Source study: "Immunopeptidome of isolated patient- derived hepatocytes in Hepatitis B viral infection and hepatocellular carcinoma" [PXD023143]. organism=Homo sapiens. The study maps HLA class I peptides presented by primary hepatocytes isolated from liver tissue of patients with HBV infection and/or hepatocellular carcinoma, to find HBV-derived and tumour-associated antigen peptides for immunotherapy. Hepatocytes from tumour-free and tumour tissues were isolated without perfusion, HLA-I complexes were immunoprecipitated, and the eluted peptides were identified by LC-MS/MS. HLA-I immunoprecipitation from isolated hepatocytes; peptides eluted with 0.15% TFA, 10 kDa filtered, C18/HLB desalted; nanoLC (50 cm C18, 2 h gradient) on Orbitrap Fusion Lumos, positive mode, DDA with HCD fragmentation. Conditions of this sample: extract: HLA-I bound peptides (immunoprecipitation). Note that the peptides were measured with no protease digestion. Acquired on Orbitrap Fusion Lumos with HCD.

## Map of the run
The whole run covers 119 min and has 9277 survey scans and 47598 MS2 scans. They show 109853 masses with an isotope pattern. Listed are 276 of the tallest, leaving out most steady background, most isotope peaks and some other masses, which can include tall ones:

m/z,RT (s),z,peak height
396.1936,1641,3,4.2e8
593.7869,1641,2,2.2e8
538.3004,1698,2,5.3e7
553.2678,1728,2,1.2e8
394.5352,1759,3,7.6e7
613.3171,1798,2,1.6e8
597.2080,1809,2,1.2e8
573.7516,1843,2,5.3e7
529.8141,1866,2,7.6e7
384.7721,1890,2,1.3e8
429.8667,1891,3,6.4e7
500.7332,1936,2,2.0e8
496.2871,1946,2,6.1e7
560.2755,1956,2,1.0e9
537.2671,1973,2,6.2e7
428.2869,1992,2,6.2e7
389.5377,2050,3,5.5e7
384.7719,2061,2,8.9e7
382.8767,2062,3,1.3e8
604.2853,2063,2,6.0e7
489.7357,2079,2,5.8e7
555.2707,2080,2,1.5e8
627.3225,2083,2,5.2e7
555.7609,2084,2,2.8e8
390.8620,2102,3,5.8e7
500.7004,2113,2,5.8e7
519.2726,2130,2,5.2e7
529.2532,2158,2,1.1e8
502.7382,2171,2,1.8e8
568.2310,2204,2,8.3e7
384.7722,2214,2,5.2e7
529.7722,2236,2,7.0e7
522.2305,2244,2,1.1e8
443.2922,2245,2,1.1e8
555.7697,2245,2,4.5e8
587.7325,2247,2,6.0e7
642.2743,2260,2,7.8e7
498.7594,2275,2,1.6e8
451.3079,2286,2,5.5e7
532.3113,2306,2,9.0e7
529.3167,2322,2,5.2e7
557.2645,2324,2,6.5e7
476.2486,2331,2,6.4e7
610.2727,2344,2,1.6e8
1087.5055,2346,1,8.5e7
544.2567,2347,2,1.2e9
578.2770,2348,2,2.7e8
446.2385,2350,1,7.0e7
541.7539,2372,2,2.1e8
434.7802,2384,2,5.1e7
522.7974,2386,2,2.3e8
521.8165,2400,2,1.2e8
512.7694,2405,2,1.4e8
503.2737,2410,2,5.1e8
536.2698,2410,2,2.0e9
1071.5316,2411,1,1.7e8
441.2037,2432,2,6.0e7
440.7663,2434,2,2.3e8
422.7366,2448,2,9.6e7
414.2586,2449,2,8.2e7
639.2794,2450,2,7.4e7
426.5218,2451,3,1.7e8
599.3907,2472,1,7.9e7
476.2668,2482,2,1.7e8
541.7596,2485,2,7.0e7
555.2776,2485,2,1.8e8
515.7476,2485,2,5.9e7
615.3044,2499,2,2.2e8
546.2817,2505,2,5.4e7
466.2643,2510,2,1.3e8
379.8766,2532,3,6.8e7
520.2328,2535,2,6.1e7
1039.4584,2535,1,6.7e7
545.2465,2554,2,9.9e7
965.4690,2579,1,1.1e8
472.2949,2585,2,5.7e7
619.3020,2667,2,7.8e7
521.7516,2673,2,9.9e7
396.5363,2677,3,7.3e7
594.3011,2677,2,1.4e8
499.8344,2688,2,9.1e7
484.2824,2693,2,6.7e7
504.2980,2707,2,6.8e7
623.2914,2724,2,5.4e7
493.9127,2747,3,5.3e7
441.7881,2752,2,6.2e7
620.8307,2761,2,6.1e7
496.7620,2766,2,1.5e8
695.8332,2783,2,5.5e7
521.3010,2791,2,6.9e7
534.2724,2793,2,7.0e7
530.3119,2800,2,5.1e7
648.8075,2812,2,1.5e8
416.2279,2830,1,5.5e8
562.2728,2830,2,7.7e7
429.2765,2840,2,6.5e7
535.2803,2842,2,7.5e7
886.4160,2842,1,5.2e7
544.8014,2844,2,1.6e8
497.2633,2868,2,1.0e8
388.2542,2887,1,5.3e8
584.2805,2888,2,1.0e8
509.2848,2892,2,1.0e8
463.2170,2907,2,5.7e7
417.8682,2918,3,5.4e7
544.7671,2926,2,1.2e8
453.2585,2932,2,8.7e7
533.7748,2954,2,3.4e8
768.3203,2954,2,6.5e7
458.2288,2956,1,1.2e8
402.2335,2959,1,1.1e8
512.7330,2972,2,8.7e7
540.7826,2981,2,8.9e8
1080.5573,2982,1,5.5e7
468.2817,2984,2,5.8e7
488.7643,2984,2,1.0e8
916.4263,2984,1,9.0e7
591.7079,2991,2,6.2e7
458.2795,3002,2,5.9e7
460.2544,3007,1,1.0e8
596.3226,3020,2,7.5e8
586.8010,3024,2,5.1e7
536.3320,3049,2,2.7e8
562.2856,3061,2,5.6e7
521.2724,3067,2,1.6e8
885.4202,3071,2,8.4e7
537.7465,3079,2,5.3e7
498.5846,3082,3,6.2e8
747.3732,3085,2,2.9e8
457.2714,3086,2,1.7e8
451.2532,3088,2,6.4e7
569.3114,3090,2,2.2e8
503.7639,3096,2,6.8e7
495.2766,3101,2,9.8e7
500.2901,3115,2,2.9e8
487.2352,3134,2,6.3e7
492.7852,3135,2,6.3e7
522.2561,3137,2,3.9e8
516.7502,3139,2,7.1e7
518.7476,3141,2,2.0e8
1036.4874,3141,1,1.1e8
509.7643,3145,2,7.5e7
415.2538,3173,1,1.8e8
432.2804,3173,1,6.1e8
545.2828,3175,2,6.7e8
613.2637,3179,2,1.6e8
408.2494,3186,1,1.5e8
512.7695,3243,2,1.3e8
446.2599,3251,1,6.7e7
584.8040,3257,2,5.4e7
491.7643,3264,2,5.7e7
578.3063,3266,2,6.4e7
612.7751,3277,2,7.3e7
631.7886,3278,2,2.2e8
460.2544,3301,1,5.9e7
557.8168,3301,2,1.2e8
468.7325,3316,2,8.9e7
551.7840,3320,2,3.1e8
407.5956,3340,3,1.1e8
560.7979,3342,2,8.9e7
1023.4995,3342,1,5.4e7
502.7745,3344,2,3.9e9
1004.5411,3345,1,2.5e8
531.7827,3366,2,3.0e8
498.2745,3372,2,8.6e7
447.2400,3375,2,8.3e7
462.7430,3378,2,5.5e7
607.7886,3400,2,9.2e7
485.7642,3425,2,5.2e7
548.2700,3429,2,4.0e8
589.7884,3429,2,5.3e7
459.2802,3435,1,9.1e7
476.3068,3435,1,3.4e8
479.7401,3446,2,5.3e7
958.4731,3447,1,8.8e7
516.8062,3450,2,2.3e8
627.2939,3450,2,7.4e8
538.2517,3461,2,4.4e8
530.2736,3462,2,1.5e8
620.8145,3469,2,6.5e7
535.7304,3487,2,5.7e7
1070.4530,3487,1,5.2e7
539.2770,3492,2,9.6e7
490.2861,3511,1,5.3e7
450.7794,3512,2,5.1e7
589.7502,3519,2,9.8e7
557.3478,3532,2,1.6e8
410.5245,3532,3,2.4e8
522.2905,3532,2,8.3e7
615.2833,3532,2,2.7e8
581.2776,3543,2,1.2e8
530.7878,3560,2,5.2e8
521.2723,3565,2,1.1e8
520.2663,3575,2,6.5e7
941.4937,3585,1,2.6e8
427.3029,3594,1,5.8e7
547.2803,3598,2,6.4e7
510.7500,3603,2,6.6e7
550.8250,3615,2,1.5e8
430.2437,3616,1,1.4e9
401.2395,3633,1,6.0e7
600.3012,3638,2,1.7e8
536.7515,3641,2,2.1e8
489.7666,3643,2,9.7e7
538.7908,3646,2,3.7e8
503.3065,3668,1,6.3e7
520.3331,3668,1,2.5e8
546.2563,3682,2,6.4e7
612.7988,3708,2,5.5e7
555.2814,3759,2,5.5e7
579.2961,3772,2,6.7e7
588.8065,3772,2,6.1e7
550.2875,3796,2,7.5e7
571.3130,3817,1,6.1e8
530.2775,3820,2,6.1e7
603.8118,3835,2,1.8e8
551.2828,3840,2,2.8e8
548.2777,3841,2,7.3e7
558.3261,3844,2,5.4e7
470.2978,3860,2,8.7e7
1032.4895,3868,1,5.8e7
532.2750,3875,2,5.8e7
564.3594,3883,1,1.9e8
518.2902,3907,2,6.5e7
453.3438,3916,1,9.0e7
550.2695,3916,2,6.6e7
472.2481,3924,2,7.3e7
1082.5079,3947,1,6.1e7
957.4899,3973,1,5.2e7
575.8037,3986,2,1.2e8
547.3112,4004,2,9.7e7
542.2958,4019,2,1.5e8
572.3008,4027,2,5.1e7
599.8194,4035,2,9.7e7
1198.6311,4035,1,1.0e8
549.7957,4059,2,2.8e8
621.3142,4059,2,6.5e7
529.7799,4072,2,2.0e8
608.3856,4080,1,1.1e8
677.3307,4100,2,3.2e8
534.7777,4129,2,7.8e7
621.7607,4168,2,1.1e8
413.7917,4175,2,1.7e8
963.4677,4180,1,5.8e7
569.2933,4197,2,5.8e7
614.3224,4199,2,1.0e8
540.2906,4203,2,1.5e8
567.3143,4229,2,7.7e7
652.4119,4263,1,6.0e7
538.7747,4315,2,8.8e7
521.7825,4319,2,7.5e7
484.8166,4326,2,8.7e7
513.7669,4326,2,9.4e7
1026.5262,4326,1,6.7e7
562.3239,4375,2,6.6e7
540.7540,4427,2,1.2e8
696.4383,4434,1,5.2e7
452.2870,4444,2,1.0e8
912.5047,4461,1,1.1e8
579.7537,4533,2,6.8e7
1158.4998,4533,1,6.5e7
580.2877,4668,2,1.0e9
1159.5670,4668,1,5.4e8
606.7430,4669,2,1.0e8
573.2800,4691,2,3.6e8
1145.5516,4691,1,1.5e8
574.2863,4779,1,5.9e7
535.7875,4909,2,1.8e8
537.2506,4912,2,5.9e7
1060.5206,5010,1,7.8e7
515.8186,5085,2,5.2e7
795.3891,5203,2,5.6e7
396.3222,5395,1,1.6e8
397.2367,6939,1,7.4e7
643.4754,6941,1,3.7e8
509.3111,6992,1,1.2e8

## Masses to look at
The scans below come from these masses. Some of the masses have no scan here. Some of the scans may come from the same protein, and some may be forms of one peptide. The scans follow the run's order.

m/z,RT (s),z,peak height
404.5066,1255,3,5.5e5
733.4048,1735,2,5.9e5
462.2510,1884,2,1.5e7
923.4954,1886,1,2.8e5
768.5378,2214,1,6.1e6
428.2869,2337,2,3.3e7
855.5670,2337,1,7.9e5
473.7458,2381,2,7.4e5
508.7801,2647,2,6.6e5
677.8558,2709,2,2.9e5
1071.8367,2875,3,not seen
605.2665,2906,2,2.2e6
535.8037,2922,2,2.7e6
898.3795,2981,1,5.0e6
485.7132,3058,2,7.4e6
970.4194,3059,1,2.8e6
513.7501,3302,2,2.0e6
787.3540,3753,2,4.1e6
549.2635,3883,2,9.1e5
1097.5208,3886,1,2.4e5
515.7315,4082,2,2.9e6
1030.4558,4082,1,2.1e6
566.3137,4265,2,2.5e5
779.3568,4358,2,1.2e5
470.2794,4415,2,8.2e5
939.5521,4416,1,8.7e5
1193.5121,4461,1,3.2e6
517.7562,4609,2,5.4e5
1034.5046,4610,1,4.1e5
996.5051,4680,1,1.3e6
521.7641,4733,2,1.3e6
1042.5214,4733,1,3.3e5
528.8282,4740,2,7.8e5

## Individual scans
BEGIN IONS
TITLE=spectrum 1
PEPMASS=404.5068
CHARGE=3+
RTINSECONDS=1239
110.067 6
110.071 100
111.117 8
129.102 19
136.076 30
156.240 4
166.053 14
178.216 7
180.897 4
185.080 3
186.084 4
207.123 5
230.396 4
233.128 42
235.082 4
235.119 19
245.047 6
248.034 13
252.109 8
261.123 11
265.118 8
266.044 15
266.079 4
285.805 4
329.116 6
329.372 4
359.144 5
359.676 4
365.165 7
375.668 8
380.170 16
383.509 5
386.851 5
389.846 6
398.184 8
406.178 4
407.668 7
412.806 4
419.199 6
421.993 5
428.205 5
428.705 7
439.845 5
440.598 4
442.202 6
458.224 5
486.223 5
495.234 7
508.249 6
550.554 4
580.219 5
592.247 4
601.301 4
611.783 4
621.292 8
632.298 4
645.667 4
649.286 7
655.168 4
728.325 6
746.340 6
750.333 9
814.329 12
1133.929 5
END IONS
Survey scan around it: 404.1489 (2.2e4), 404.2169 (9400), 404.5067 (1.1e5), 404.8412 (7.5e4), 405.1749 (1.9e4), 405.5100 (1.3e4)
Best hit: HPYPHNHYM[Oxidation], 0.99
Fragment annotation: 110.07: imm H | 136.08: imm Y | 166.05: y1+ | 207.12: a2+ | 233.13: int PY-CO | 235.12: b2+ | 252.11: int HN | 261.12: int PY | 265.12: y2-CH4SO+ | 329.12: y2+ | 359.14: y5++ | 375.67: y6-CH4SO++ | 380.17: b3-H2O+ | 398.18: b3+ | 407.67: y6++ | 442.20: b7++ | 486.22: int PHNH | 495.23: b4+ | 580.22: y4+ | 632.30: b5+ | 649.29: int PHNHY | 728.33: b6-H2O+ | 746.34: b6+ | 750.33: y6-CH4SO+ | 814.33: y6+

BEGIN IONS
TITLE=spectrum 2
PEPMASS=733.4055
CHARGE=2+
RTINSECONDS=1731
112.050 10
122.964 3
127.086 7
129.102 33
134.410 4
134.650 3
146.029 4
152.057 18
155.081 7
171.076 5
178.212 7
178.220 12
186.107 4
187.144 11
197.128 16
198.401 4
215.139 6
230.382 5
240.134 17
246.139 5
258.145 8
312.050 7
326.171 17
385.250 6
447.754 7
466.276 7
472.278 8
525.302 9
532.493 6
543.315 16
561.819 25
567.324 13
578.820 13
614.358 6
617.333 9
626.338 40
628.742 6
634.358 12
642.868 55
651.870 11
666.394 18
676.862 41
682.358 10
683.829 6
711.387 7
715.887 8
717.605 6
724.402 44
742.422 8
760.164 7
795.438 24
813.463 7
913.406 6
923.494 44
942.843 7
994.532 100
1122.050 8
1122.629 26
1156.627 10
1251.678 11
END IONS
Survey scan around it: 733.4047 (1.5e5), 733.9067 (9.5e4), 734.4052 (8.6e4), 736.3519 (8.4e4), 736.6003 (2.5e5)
Best hit: LTEKAQEVTRKY, 0.99
Fragment annotation: 187.14: a2+ | 197.13: b2-H2O+ | 215.14: b2+ | 240.13: int EK-H2O | 258.15: int EK | 326.17: b3-H2O+ | 466.28: y3+ | 472.28: b4+ | 525.30: b5-H2O+ | 543.32: b5+ | 561.82: y9++ | 567.32: y4+ | 578.82: b10++ | 617.33: y10-H2O++ | 626.34: y10++ | 634.36: b11-NH3++ | 642.87: b11++ | 666.39: y5+ | 676.86: y11++ | 724.40: parent-H2O++ | 795.44: y6+ | 923.49: y7+ | 994.53: y8+ | 1122.63: y9+ | 1156.63: b10+ | 1251.68: y10+

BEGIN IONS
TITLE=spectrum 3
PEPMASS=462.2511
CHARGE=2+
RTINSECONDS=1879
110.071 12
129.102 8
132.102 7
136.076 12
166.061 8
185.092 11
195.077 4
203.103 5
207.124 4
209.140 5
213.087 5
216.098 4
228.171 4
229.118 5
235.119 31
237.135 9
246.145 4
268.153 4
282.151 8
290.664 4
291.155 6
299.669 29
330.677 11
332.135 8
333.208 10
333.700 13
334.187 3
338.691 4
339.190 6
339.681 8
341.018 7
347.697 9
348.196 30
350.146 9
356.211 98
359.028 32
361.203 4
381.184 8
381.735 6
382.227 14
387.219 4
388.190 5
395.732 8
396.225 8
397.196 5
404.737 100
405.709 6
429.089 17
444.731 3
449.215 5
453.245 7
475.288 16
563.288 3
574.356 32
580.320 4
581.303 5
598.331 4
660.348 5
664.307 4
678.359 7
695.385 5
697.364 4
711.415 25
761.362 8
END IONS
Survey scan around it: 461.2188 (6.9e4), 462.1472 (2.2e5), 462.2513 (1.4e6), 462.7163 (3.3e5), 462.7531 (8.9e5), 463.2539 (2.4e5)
Best hit: DPHVKTNL, 0.99
Fragment annotation: 110.07: imm H | 132.10: y1+ | 185.09: a2+ | 195.08: b2-H2O+ | 207.12: int PH-CO | 209.14: int HV-CO | 213.09: b2+ | 216.10: int TN | 228.17: int VK | 229.12: y2-NH3+ | 235.12: int PH | 237.14: int HV | 246.15: y2+ | 330.68: b6-H2O++ | 332.14: b3-H2O+ | 334.19: int PHV | 339.68: b6++ | 347.70: y6-NH3++ | 350.15: b3+ | 356.21: y6++ | 388.19: b7-NH3++ | 395.73: y7-H2O++ | 396.23: y7-NH3++ | 404.74: y7++ | 449.22: b4+ | 453.25: parent-H2O++ | 475.29: y4+ | 574.36: y5+ | 660.35: b6-H2O+ | 678.36: b6+ | 711.42: y6+

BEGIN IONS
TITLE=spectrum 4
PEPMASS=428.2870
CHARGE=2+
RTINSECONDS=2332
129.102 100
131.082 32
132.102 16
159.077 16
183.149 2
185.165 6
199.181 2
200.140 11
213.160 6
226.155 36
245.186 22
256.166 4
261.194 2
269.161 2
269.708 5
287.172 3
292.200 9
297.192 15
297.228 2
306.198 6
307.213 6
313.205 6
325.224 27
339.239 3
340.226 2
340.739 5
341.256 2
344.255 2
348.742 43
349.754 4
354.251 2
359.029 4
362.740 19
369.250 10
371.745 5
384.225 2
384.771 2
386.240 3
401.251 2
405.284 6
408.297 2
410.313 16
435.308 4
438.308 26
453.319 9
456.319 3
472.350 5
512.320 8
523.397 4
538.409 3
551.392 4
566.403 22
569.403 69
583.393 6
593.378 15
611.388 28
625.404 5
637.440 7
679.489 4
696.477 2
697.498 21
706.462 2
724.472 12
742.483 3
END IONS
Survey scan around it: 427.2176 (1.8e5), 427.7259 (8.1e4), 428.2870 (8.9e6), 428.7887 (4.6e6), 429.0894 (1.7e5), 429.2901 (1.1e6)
Best hit: SAKPKVLL, 0.99
Fragment annotation: 131.08: a2+ | 132.10: y1+ | 159.08: b2+ | 185.17: int VL-CO | 200.14: int AK | 213.16: int VL | 226.16: int KP | 245.19: y2+ | 269.16: b3-H2O+ | 287.17: b3+ | 297.19: b6-H2O++ | 306.20: b6++ | 325.22: int PKV | 340.74: y6-NH3++ | 341.26: int KVL | 344.26: y3+ | 354.25: int KPK | 362.74: b7++ | 384.23: b4+ | 384.77: y7++ | 438.31: int PKVL | 453.32: int KPKV | 472.35: y4+ | 512.32: b5+ | 569.40: y5+ | 583.39: a6+ | 593.38: b6-H2O+ | 611.39: b6+ | 696.48: a7+ | 697.50: y6+ | 706.46: b7-H2O+ | 724.47: b7+

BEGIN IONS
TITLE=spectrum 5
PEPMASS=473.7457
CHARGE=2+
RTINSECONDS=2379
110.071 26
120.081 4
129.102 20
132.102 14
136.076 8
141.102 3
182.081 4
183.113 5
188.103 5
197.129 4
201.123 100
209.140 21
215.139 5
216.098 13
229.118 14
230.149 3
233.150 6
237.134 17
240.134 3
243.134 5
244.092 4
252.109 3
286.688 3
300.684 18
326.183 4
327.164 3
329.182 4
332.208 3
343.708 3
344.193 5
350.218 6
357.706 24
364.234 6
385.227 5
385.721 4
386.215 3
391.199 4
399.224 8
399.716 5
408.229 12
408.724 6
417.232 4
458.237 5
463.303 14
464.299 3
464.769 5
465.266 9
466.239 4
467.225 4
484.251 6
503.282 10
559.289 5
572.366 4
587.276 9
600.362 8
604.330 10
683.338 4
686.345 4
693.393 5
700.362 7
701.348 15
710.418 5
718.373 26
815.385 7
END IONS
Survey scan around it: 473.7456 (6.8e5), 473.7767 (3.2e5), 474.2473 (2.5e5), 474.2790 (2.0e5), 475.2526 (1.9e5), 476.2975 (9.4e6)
Best hit: DLNTKNEL, 0.95
Fragment annotation: 132.10: y1+ | 201.12: a2+ | 229.12: b2+ | 243.13: y2-H2O+ | 326.18: int NTK-H2O | 329.18: int LNT | 344.19: int NTK | 458.24: int NTKN | 503.28: y4+ | 604.33: y5+ | 686.35: b6+ | 700.36: y6-H2O+ | 701.35: y6-NH3+ | 718.37: y6+ | 815.39: b7+

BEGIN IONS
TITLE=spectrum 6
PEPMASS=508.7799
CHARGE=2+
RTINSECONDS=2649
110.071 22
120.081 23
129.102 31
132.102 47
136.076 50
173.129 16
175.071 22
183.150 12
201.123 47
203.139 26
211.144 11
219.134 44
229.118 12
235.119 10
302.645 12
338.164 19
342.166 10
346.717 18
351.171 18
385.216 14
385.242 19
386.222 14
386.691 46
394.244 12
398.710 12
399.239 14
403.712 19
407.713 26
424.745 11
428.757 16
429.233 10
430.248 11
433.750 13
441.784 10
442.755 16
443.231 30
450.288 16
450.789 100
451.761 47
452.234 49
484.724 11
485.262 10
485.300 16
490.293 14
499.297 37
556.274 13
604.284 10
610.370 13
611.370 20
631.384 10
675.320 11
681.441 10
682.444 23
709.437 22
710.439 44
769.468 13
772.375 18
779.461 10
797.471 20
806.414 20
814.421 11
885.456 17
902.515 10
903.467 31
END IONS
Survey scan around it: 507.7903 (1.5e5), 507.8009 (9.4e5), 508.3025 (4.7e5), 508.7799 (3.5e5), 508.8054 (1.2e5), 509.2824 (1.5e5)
Best hit: IPHLHSEAL, 0.98
Fragment annotation: 110.07: imm H | 132.10: y1+ | 183.15: a2+ | 203.14: y2+ | 211.14: b2+ | 398.71: b7-H2O++ | 403.71: y7++ | 407.71: b7++ | 443.23: b8++ | 452.23: y8++ | 485.26: int PHLH | 556.27: y5+ | 806.41: y7+ | 814.42: b7+ | 885.46: b8+ | 903.47: y8+

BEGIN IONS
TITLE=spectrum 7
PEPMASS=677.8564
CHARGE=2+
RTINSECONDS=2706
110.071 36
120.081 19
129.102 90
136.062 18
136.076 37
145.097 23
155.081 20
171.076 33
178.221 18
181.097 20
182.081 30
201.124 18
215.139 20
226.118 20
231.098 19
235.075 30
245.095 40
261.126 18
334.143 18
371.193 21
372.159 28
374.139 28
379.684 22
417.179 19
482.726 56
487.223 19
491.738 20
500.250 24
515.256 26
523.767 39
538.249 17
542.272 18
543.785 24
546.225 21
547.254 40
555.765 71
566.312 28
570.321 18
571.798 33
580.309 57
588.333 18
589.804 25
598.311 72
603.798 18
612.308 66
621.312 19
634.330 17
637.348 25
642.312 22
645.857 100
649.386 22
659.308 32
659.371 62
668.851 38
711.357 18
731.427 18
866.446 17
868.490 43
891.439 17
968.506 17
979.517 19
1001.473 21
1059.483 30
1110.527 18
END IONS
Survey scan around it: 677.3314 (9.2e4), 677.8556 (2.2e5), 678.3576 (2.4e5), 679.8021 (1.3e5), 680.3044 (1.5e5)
Best hit: M[Oxidation]PELHTKEQIL, 0.99
Fragment annotation: 110.07: imm H | 181.10: b2-CH4SO+ | 245.10: b2+ | 371.19: int EQI | 374.14: b3+ | 487.22: b4+ | 491.74: b8++ | 547.25: b9-NH3++ | 555.77: b9++ | 603.80: b10-NH3++ | 612.31: b10++ | 645.86: parent-CH4SO++ | 668.85: parent-H2O++ | 731.43: y6+ | 868.49: y7+ | 1110.53: b9+

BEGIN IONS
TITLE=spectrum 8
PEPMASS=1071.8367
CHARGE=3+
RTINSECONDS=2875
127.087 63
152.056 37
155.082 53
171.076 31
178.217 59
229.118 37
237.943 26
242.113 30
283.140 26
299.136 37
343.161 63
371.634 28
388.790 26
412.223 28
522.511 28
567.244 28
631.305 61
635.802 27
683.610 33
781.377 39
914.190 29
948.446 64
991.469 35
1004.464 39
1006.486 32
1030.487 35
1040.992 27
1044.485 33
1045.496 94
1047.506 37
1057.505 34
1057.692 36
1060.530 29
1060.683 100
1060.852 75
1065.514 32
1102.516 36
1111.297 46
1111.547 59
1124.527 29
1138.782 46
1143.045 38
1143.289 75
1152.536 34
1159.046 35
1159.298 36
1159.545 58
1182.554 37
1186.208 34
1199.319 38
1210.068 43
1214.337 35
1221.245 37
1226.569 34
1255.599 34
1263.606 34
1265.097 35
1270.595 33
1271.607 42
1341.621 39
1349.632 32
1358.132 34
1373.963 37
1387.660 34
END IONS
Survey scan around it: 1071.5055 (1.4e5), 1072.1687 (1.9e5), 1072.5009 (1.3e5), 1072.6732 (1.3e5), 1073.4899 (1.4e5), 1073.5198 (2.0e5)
Best hit: no reliable match

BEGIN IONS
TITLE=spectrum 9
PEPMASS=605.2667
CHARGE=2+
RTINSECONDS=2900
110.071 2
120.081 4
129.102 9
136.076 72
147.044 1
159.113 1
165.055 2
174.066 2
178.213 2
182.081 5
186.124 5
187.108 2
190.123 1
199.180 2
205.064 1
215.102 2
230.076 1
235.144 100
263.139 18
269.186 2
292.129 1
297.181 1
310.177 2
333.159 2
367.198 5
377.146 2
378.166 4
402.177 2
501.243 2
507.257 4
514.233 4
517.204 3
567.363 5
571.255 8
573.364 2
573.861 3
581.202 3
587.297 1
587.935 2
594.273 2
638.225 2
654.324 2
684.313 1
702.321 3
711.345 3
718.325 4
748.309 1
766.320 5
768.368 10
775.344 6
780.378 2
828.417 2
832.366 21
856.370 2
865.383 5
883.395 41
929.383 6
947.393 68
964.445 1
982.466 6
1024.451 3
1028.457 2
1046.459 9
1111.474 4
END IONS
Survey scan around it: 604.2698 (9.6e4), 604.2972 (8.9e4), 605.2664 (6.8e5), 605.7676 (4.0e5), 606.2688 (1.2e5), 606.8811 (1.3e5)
Best hit: YVDGGFGM[Oxidation]GKY, 0.99
Fragment annotation: 120.08: imm F | 136.08: imm Y | 182.08: y1+ | 186.12: int GK | 187.11: int VD-CO | 205.06: int GM[Oxidation] | 215.10: int VD | 230.08: int DGG | 235.14: a2+ | 263.14: b2+ | 310.18: y2+ | 333.16: int M[Oxidation]GK | 367.20: y3+ | 377.15: int DGGF | 378.17: b3+ | 507.26: y5-CH4SO+ | 514.23: y4+ | 571.26: y5+ | 654.32: y6-CH4SO+ | 711.35: y7-CH4SO+ | 718.33: y6+ | 768.37: y8-CH4SO+ | 775.34: y7+ | 832.37: y8+ | 883.40: y9-CH4SO+ | 929.38: y9-H2O+ | 947.39: y9+ | 982.47: y10-CH4SO+ | 1028.46: b10+ | 1046.46: y10+

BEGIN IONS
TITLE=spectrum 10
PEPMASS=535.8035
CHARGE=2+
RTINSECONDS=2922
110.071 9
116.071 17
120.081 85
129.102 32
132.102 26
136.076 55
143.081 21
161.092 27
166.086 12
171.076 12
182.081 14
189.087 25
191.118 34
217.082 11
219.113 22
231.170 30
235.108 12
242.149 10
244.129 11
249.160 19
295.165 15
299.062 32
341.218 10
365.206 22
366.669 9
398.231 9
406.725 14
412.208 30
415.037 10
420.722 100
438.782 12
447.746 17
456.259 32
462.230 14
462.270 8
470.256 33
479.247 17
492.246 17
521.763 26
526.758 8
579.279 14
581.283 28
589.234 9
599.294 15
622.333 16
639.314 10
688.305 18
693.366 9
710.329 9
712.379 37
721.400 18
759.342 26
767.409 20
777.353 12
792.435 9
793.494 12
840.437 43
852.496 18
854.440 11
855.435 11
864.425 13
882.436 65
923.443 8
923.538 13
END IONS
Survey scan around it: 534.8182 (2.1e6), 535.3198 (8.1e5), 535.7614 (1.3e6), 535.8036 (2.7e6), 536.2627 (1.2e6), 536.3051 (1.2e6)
Best hit: FADKHIQVL, 0.99
Fragment annotation: 110.07: imm H | 120.08: imm F | 132.10: y1+ | 191.12: a2+ | 219.11: b2+ | 231.17: y2+ | 341.22: y3-H2O+ | 412.21: b7-NH3++ | 420.72: b7++ | 462.23: b4+ | 462.27: y8++ | 470.26: b8++ | 581.28: b5-H2O+ | 599.29: b5+ | 712.38: b6+ | 840.44: b7+ | 852.50: y7+ | 923.54: y8+

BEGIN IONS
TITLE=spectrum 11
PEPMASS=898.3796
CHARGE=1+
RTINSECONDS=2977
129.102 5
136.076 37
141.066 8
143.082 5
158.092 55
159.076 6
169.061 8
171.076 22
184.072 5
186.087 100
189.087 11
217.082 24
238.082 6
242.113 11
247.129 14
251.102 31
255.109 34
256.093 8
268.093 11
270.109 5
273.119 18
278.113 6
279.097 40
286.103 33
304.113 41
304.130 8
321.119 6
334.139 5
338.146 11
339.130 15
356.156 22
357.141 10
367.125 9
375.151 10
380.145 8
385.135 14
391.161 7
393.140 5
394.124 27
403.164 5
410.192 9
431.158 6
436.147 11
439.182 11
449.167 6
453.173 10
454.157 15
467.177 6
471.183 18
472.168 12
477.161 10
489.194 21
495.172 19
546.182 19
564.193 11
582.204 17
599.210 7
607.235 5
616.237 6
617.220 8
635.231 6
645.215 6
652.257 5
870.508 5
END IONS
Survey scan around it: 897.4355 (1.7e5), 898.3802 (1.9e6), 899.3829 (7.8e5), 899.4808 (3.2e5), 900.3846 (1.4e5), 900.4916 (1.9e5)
Best hit: NASTDYDL, 0.99
Fragment annotation: 136.08: imm Y | 158.09: a2+ | 186.09: b2+ | 247.13: y2+ | 273.12: b3+ | 286.10: int STD-H2O | 304.11: int STD | 356.16: b4-H2O+ | 357.14: b4-NH3+ | 375.15: int ASTD | 380.15: int TDY | 394.12: int DYD | 410.19: y3+ | 467.18: int STDY | 471.18: b5-H2O+ | 472.17: b5-NH3+ | 489.19: b5+ | 495.17: int TDYD | 635.23: b6-NH3+ | 652.26: b6+

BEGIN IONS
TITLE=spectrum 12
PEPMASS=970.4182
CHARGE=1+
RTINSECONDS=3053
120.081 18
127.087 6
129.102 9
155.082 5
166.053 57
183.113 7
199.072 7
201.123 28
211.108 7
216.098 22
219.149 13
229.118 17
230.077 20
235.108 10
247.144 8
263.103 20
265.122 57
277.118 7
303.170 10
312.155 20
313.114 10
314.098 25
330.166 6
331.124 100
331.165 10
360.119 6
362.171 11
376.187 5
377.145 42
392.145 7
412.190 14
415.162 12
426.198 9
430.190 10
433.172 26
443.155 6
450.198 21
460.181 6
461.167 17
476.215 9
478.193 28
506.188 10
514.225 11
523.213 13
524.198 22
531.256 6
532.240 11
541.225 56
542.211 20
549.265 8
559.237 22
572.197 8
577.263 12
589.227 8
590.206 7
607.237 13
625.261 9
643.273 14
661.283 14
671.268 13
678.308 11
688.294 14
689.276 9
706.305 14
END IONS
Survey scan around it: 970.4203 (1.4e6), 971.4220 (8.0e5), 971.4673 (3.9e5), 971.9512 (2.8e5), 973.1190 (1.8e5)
Best hit: EVTNDFVM[Oxidation], 0.99
Fragment annotation: 120.08: imm F | 166.05: y1+ | 201.12: a2+ | 229.12: b2+ | 265.12: y2+ | 313.11: int TND-H2O | 330.17: b3+ | 331.12: int TND | 362.17: int DFV | 377.15: int NDF | 412.19: y3+ | 426.20: b4-H2O+ | 430.19: int VTND | 476.22: int NDFV | 478.19: int TNDF | 541.23: b5-H2O+ | 542.21: b5-NH3+ | 559.24: b5+ | 577.26: y5-CH4SO+ | 678.31: a6+ | 688.29: b6-H2O+ | 689.28: b6-NH3+ | 706.31: b6+

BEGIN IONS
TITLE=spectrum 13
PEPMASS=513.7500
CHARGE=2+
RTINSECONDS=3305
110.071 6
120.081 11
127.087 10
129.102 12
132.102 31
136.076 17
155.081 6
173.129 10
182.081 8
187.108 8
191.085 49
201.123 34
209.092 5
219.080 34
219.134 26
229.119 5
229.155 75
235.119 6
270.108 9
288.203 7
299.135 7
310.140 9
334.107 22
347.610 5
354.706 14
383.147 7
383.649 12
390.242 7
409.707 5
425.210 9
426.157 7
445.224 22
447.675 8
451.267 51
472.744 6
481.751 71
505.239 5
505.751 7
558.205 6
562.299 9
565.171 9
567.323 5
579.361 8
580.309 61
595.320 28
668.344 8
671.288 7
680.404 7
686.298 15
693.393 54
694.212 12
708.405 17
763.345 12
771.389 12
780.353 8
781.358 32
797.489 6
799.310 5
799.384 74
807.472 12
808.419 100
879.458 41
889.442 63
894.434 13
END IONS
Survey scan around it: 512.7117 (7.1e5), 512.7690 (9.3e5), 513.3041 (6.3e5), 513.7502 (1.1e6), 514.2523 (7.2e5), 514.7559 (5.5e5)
Best hit: M[Oxidation]ADIEYRL, 0.99
Fragment annotation: 132.10: y1+ | 136.08: imm Y | 155.08: b2-CH4SO+ | 191.09: a2+ | 219.08: b2+ | 270.11: b3-CH4SO+ | 288.20: y2+ | 334.11: b3+ | 451.27: y3+ | 481.75: parent-CH4SO++ | 505.24: parent-NH3++ | 562.30: y4-H2O+ | 580.31: y4+ | 693.39: y5+ | 808.42: y6+ | 879.46: y7+
Further peaks fit a co-eluting peptide: DLKTHIVSI/2 at m/z 513.30, with 219.13: y2+ | 229.12: b2+ | 595.32: b5+ | 708.41: b6+ | 797.49: y7+ | 807.47: b7+

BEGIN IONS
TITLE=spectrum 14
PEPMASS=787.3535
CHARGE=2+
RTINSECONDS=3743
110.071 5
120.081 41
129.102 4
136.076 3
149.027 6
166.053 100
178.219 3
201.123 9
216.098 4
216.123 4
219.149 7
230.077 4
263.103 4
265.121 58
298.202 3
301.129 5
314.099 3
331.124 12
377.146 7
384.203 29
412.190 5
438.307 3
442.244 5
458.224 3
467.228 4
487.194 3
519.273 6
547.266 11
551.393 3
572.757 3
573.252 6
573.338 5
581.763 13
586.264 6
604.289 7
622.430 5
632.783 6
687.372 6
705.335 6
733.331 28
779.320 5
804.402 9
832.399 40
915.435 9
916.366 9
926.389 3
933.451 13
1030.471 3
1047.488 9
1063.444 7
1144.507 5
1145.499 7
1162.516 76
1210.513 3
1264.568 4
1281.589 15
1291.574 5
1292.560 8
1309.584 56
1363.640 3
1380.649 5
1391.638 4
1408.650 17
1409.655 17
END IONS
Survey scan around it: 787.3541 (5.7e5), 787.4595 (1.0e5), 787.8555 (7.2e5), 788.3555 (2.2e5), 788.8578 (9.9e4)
Against scan 12, this peptide measures about 603.28 Da heavier. Shared peaks include scan 12's y1+, y2+ and y3+. Shifted by that mass: scan 12's b2+ to 832.40 (b7+ here), b3+ to 933.45 (b8+ here), b5+ to 1162.52 (b10+ here), b6+ to 1309.58 (b11+ here).
Best hit: FVHYGEVTNDFVM[Oxidation], 0.99
Fragment annotation: 110.07: imm H | 120.08: imm F | 136.08: imm Y | 166.05: y1+ | 201.12: y2-CH4SO+ | 216.10: int TN | 219.15: a2+ | 230.08: int ND | 263.10: int DF | 265.12: y2+ | 301.13: int HY | 331.12: int TND | 377.15: int NDF | 384.20: b3+ | 412.19: y3+ | 458.22: b8-H2O++ | 467.23: b8++ | 487.19: int HYGE | 519.27: a4+ | 547.27: b4+ | 572.76: b10-H2O++ | 573.25: b10-NH3++ | 581.76: b10++ | 604.29: b5+ | 705.34: a6+ | 733.33: b6+ | 804.40: a7+ | 832.40: b7+ | 915.44: b8-H2O+ | 933.45: b8+ | 1030.47: b9-NH3+ | 1047.49: b9+ | 1144.51: b10-H2O+ | 1145.50: b10-NH3+ | 1162.52: b10+ | 1281.59: a11+ | 1291.57: b11-H2O+ | 1292.56: b11-NH3+ | 1309.58: b11+ | 1380.65: a12+ | 1391.64: b12-NH3+ | 1408.65: b12+ | 1409.66: b12+ iso1

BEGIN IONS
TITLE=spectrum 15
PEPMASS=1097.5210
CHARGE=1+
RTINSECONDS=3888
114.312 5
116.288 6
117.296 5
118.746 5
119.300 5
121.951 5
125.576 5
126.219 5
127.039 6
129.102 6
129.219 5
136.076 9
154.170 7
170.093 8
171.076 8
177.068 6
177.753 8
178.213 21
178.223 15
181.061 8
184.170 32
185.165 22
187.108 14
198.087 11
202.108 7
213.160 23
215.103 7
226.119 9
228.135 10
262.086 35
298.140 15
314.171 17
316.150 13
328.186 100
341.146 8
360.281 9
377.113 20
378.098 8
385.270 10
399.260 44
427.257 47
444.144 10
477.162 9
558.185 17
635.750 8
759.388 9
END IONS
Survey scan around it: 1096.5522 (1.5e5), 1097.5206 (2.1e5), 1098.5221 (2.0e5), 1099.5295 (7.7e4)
Best hit: IVDVINM[Oxidation]DY, 0.99
Fragment annotation: 136.08: imm Y | 185.17: a2+ | 213.16: b2+ | 314.17: int VDV | 328.19: b3+ | 377.11: int NM[Oxidation]D | 399.26: a4+ | 427.26: b4+ | 444.14: y3+ | 558.19: y4+

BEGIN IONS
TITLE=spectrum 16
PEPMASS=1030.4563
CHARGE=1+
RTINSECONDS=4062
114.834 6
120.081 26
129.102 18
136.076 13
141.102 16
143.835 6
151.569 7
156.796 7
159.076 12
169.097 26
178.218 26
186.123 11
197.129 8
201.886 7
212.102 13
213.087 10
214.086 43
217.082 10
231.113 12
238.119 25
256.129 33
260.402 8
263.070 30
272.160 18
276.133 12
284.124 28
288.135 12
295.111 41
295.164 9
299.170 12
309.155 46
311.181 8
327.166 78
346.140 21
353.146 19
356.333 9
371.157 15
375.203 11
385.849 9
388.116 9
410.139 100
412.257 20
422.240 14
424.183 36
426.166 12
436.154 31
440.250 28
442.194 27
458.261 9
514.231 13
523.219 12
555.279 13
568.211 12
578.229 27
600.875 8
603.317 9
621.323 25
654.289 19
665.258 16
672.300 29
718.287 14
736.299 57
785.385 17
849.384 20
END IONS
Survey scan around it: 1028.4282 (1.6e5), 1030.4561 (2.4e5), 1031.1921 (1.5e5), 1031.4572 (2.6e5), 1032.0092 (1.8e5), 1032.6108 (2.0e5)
Best hit: FM[Oxidation]DPASALY, 0.99
Fragment annotation: 120.08: imm F | 136.08: imm Y | 231.11: b2-CH4SO+ | 238.12: int PAS-H2O | 256.13: int PAS | 272.16: int SAL | 284.12: int DPA | 295.11: b2+ | 295.16: y2+ | 327.17: int PASA | 346.14: b3-CH4SO+ | 371.16: int DPAS | 410.14: b3+ | 440.25: int PASAL | 514.23: b5-CH4SO+ | 578.23: b5+ | 603.32: y6-H2O+ | 621.32: y6+ | 665.26: b6+ | 672.30: b7-CH4SO+ | 718.29: b7-H2O+ | 736.30: b7+ | 785.39: b8-CH4SO+ | 849.38: b8+

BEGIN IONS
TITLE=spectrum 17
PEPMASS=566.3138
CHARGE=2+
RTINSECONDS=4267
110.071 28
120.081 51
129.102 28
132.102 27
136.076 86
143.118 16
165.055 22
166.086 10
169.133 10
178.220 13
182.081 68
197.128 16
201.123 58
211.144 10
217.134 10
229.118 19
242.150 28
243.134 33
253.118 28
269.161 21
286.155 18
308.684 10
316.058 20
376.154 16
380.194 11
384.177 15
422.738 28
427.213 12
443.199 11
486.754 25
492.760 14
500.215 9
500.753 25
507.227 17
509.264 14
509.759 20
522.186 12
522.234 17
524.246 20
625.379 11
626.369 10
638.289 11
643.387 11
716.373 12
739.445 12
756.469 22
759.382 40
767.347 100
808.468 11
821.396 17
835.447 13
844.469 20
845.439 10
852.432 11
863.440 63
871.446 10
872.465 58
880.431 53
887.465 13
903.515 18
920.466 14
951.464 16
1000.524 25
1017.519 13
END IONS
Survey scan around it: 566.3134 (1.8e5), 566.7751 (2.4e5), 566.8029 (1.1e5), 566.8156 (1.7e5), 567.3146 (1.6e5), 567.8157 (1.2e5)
Best hit: DLM[Oxidation]IRNIQL, 0.99
Fragment annotation: 132.10: y1+ | 201.12: a2+ | 229.12: b2+ | 242.15: y2-H2O+ | 243.13: y2-NH3+ | 376.15: b3+ | 380.19: b6++ | 643.39: y5+ | 739.45: y6-NH3+ | 756.47: y6+ | 759.38: b6+ | 808.47: b7-CH4SO+ | 844.47: a7+ | 872.47: b7+ | 903.52: y7+ | 1000.52: b8+
Further peaks fit a co-eluting peptide: HTDAVWGLAY/2 at m/z 566.77, with 182.08: y1+ | 253.12: y2+ | 524.25: b5+ | 767.35: b7+ | 880.43: b8+ | 951.46: b9+

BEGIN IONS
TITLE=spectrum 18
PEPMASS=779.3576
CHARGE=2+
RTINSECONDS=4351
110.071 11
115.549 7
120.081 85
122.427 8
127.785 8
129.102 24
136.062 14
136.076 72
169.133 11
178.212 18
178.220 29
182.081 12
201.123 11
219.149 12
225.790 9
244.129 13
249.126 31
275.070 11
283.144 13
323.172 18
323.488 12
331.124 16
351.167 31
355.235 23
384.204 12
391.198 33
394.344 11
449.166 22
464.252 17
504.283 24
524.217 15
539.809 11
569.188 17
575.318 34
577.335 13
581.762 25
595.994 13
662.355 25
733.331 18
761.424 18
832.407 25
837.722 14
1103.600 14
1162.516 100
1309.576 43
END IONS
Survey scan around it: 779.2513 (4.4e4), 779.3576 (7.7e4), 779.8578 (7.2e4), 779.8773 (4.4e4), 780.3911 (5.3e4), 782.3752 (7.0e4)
Against scan 14, the neutral mass is about 15.99 Da lighter. The peaks in common include that scan's b3+, b6+, b7+, b10+, b10++ and b11+. Moved by the same mass: that scan's y2+ to 249.13.
Best hit: FVHYGEVTNDFVM, 0.90
Fragment annotation: 110.07: imm H | 120.08: imm F | 136.08: imm Y | 201.12: int VT | 219.15: a2+ | 249.13: y2+ | 331.12: int TND | 384.20: b3+ | 581.76: b10++ | 733.33: b6+ | 832.41: b7+ | 1162.52: b10+ | 1309.58: b11+

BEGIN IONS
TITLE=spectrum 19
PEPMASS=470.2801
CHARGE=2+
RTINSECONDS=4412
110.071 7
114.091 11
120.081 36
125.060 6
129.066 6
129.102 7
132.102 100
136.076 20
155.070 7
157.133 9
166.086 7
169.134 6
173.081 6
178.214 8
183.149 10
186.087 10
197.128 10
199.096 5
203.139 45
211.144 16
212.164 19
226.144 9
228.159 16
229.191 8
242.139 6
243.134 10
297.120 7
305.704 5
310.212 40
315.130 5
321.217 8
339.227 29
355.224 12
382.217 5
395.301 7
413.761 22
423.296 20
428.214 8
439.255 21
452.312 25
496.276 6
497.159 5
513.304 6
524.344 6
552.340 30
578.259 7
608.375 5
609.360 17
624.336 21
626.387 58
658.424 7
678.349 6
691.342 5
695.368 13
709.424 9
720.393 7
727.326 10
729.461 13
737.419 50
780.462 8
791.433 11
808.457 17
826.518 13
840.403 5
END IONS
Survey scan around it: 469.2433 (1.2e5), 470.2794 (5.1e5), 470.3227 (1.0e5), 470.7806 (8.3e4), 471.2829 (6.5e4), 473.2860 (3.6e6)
Best hit: LPVLEGQAL, 0.99
Fragment annotation: 114.09: y1-H2O+ | 132.10: y1+ | 183.15: a2+ | 203.14: y2+ | 211.14: b2+ | 297.12: int EGQ-H2O | 310.21: b3+ | 315.13: int EGQ | 395.30: a4+ | 423.30: b4+ | 428.21: int LEGQ | 439.26: int PVLE | 496.28: int PVLEG | 524.34: a5+ | 552.34: b5+ | 609.36: b6+ | 624.34: int PVLEGQ | 709.42: a7+ | 720.39: b7-NH3+ | 737.42: b7+ | 780.46: a8+ | 791.43: b8-NH3+ | 808.46: b8+

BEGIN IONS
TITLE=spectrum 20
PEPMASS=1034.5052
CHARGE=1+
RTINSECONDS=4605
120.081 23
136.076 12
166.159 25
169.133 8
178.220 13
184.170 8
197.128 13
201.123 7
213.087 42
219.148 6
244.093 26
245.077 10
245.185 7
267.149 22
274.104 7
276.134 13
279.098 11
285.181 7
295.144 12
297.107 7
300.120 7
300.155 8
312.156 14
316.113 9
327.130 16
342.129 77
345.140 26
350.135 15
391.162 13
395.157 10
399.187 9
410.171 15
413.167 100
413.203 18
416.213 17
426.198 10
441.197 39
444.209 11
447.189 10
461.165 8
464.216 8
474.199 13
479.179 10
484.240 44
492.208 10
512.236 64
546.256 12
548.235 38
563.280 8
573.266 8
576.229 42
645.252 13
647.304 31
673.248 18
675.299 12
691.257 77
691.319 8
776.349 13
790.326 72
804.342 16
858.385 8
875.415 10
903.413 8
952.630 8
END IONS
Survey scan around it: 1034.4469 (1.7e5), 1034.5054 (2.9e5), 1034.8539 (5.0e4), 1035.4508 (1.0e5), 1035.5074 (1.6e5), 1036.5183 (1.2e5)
Best hit: VPDEAYDLL, 0.99
Fragment annotation: 136.08: imm Y | 169.13: a2+ | 197.13: b2+ | 245.19: y2+ | 312.16: b3+ | 413.20: a4+ | 441.20: b4+ | 484.24: a5+ | 512.24: b5+ | 647.30: a6+ | 675.30: b6+ | 790.33: b7+ | 875.42: a8+ | 903.41: b8+

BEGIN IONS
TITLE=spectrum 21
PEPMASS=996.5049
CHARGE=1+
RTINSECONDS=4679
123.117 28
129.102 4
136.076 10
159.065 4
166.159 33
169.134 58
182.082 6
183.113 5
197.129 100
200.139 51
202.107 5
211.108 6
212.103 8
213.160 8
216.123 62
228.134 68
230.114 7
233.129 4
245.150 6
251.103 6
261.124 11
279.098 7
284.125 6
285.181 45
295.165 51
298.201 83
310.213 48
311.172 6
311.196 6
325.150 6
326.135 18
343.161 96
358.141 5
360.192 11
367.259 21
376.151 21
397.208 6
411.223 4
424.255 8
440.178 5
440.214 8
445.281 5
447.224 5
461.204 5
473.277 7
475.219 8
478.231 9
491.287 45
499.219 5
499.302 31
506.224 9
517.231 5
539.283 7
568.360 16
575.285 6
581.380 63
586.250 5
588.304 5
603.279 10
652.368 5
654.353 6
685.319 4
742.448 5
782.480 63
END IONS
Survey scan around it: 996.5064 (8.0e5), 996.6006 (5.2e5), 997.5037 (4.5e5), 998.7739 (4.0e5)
Best hit: NIDYPVLY, 0.99
Fragment annotation: 136.08: imm Y | 182.08: y1+ | 200.14: a2+ | 228.13: b2+ | 295.17: y2+ | 310.21: int PVL | 343.16: b3+ | 360.19: int YPV | 376.15: int DYP | 473.28: y4-H2O+ | 475.22: int DYPV | 478.23: a4+ | 491.29: y4+ | 506.22: b4+ | 575.29: a5+ | 586.25: b5-NH3+ | 603.28: b5+ | 654.35: y5+ | 685.32: b6-NH3+

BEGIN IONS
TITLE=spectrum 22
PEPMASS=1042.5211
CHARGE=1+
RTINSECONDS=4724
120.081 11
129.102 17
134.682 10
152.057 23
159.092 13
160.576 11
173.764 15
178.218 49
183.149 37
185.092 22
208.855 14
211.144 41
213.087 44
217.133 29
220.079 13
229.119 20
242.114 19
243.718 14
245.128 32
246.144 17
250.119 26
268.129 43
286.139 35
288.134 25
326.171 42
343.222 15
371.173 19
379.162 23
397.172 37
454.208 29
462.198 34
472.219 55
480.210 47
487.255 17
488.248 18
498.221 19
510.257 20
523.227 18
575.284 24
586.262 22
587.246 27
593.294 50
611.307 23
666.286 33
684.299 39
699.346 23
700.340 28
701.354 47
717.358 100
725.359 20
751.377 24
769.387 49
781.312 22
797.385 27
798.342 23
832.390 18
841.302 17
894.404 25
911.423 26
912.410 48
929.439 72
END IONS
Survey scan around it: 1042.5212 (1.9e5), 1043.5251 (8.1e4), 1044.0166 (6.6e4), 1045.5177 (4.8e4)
Best hit: IPDPSTWNL, 0.99
Fragment annotation: 159.09: imm W | 183.15: a2+ | 211.14: b2+ | 246.14: y2+ | 268.13: int PST-H2O | 286.14: int PST | 326.17: b3+ | 397.17: int PDPS | 472.22: int PSTW | 498.22: int PDPST | 510.26: b5+ | 586.26: int PSTWN | 593.29: b6-H2O+ | 611.31: b6+ | 684.30: int PDPSTW | 699.35: y6-H2O+ | 700.34: y6-NH3+ | 717.36: y6+ | 769.39: a7+ | 797.39: b7+ | 832.39: y7+ | 894.40: b8-NH3+ | 911.42: b8+ | 912.41: y8-NH3+ | 929.44: y8+

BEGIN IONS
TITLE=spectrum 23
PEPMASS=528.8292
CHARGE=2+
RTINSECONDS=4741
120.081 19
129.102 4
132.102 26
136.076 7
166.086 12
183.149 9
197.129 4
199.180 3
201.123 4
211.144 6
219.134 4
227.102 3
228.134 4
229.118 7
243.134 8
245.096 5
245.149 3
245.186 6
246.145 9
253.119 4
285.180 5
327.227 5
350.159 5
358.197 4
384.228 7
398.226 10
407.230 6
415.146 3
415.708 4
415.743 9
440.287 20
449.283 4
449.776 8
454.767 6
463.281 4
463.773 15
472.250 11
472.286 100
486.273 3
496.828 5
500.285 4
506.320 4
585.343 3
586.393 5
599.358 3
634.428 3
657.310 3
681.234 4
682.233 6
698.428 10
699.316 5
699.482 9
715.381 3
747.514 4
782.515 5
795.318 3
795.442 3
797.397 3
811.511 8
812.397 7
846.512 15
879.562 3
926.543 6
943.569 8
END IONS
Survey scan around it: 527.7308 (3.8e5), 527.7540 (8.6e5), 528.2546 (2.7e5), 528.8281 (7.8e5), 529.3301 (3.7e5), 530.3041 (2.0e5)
Best hit: LPM[Oxidation]LKVLNL, 0.99
Fragment annotation: 132.10: y1+ | 183.15: a2+ | 211.14: b2+ | 228.13: y2-H2O+ | 229.12: y2-NH3+ | 245.10: int PM[Oxidation] | 246.15: y2+ | 440.29: y4-H2O+ | 454.77: b8-NH3++ | 463.28: b8++ | 463.77: y8-NH3++ | 472.29: y8++ | 486.27: int PM[Oxidation]LK | 496.83: parent-CH4SO++ | 585.34: int PM[Oxidation]LKV | 586.39: y5+ | 599.36: b5+ | 634.43: b6-CH4SO+ | 698.43: b6+ | 699.48: y6+ | 747.51: b7-CH4SO+ | 782.52: y7-CH4SO+ | 811.51: b7+ | 846.51: y7+ | 879.56: y8-CH4SO+ | 926.54: y8-NH3+ | 943.57: y8+

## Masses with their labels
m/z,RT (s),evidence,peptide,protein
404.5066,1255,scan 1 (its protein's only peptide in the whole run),HPYPHNHYM[Oxidation],CITED2 (rests on one peptide)
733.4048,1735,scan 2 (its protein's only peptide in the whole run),LTEKAQEVTRKY,THRSP (rests on one peptide)
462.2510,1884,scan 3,DPHVKTNL,SNRNP200
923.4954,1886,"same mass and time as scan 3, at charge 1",DPHVKTNL,SNRNP200
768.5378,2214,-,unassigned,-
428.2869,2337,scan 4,SAKPKVLL,SAMHD1
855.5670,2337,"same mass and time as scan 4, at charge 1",SAKPKVLL,SAMHD1
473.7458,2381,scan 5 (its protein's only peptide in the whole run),DLNTKNEL,CNTRL (rests on one peptide)
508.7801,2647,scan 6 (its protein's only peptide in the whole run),IPHLHSEAL,VPS8 (rests on one peptide)
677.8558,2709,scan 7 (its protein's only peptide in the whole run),M[Oxidation]PELHTKEQIL,ZNF397 (rests on one peptide)
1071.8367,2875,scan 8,unassigned,-
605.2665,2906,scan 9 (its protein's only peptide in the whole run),YVDGGFGM[Oxidation]GKY,AOC3 (rests on one peptide)
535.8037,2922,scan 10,FADKHIQVL,SNRNP200
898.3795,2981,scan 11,NASTDYDL,RPL3
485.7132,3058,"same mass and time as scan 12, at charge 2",EVTNDFVM[Oxidation],RPL3
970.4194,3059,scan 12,EVTNDFVM[Oxidation],RPL3
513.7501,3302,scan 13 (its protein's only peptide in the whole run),M[Oxidation]ADIEYRL,RFC5 (rests on one peptide)
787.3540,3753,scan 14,FVHYGEVTNDFVM[Oxidation],RPL3
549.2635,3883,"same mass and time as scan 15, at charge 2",IVDVINM[Oxidation]DY,SAMHD1
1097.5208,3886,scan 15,IVDVINM[Oxidation]DY,SAMHD1
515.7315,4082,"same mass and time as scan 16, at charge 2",FM[Oxidation]DPASALY,PSMB4
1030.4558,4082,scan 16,FM[Oxidation]DPASALY,PSMB4
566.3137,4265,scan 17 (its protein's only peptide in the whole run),DLM[Oxidation]IRNIQL,CNTN3 (or a close relative) (rests on one peptide)
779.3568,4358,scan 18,FVHYGEVTNDFVM,RPL3
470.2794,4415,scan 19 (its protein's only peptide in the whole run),LPVLEGQAL,SIGLEC6 (or a close relative) (rests on one peptide)
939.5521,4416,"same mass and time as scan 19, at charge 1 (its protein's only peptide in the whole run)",LPVLEGQAL,SIGLEC6 (or a close relative) (rests on one peptide)
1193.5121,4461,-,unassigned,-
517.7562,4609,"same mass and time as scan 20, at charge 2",VPDEAYDLL,CDC7
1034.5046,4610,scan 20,VPDEAYDLL,CDC7
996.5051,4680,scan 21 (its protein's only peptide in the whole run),NIDYPVLY,PIAS4 (rests on one peptide)
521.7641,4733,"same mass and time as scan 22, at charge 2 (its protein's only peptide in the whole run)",IPDPSTWNL,PSAT1 (rests on one peptide)
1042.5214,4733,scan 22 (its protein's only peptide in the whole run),IPDPSTWNL,PSAT1 (rests on one peptide)
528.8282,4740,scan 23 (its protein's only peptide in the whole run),LPM[Oxidation]LKVLNL,TLR3 (rests on one peptide)

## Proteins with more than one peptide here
- Scans 3 and 10: 2 peptides of U5 small nuclear ribonucleoprotein 200 kDa helicase (SNRNP200, O75643). These scans cover residues 801-809 and 1886-1893 of its 2136 residues.
- Scans 4 and 15: 2 peptides of Deoxynucleoside triphosphate triphosphohydrolase SAMHD1 (SAMHD1, Q9Y3Z3). These scans cover residues 482-489 and 499-507 of its 626 residues.
- Scans 11, 12, 14 and 18: 3 peptides of Large ribosomal subunit protein uL3 (RPL3, P39023). These scans cover residues 302-309 and 320-332 of its 403 residues.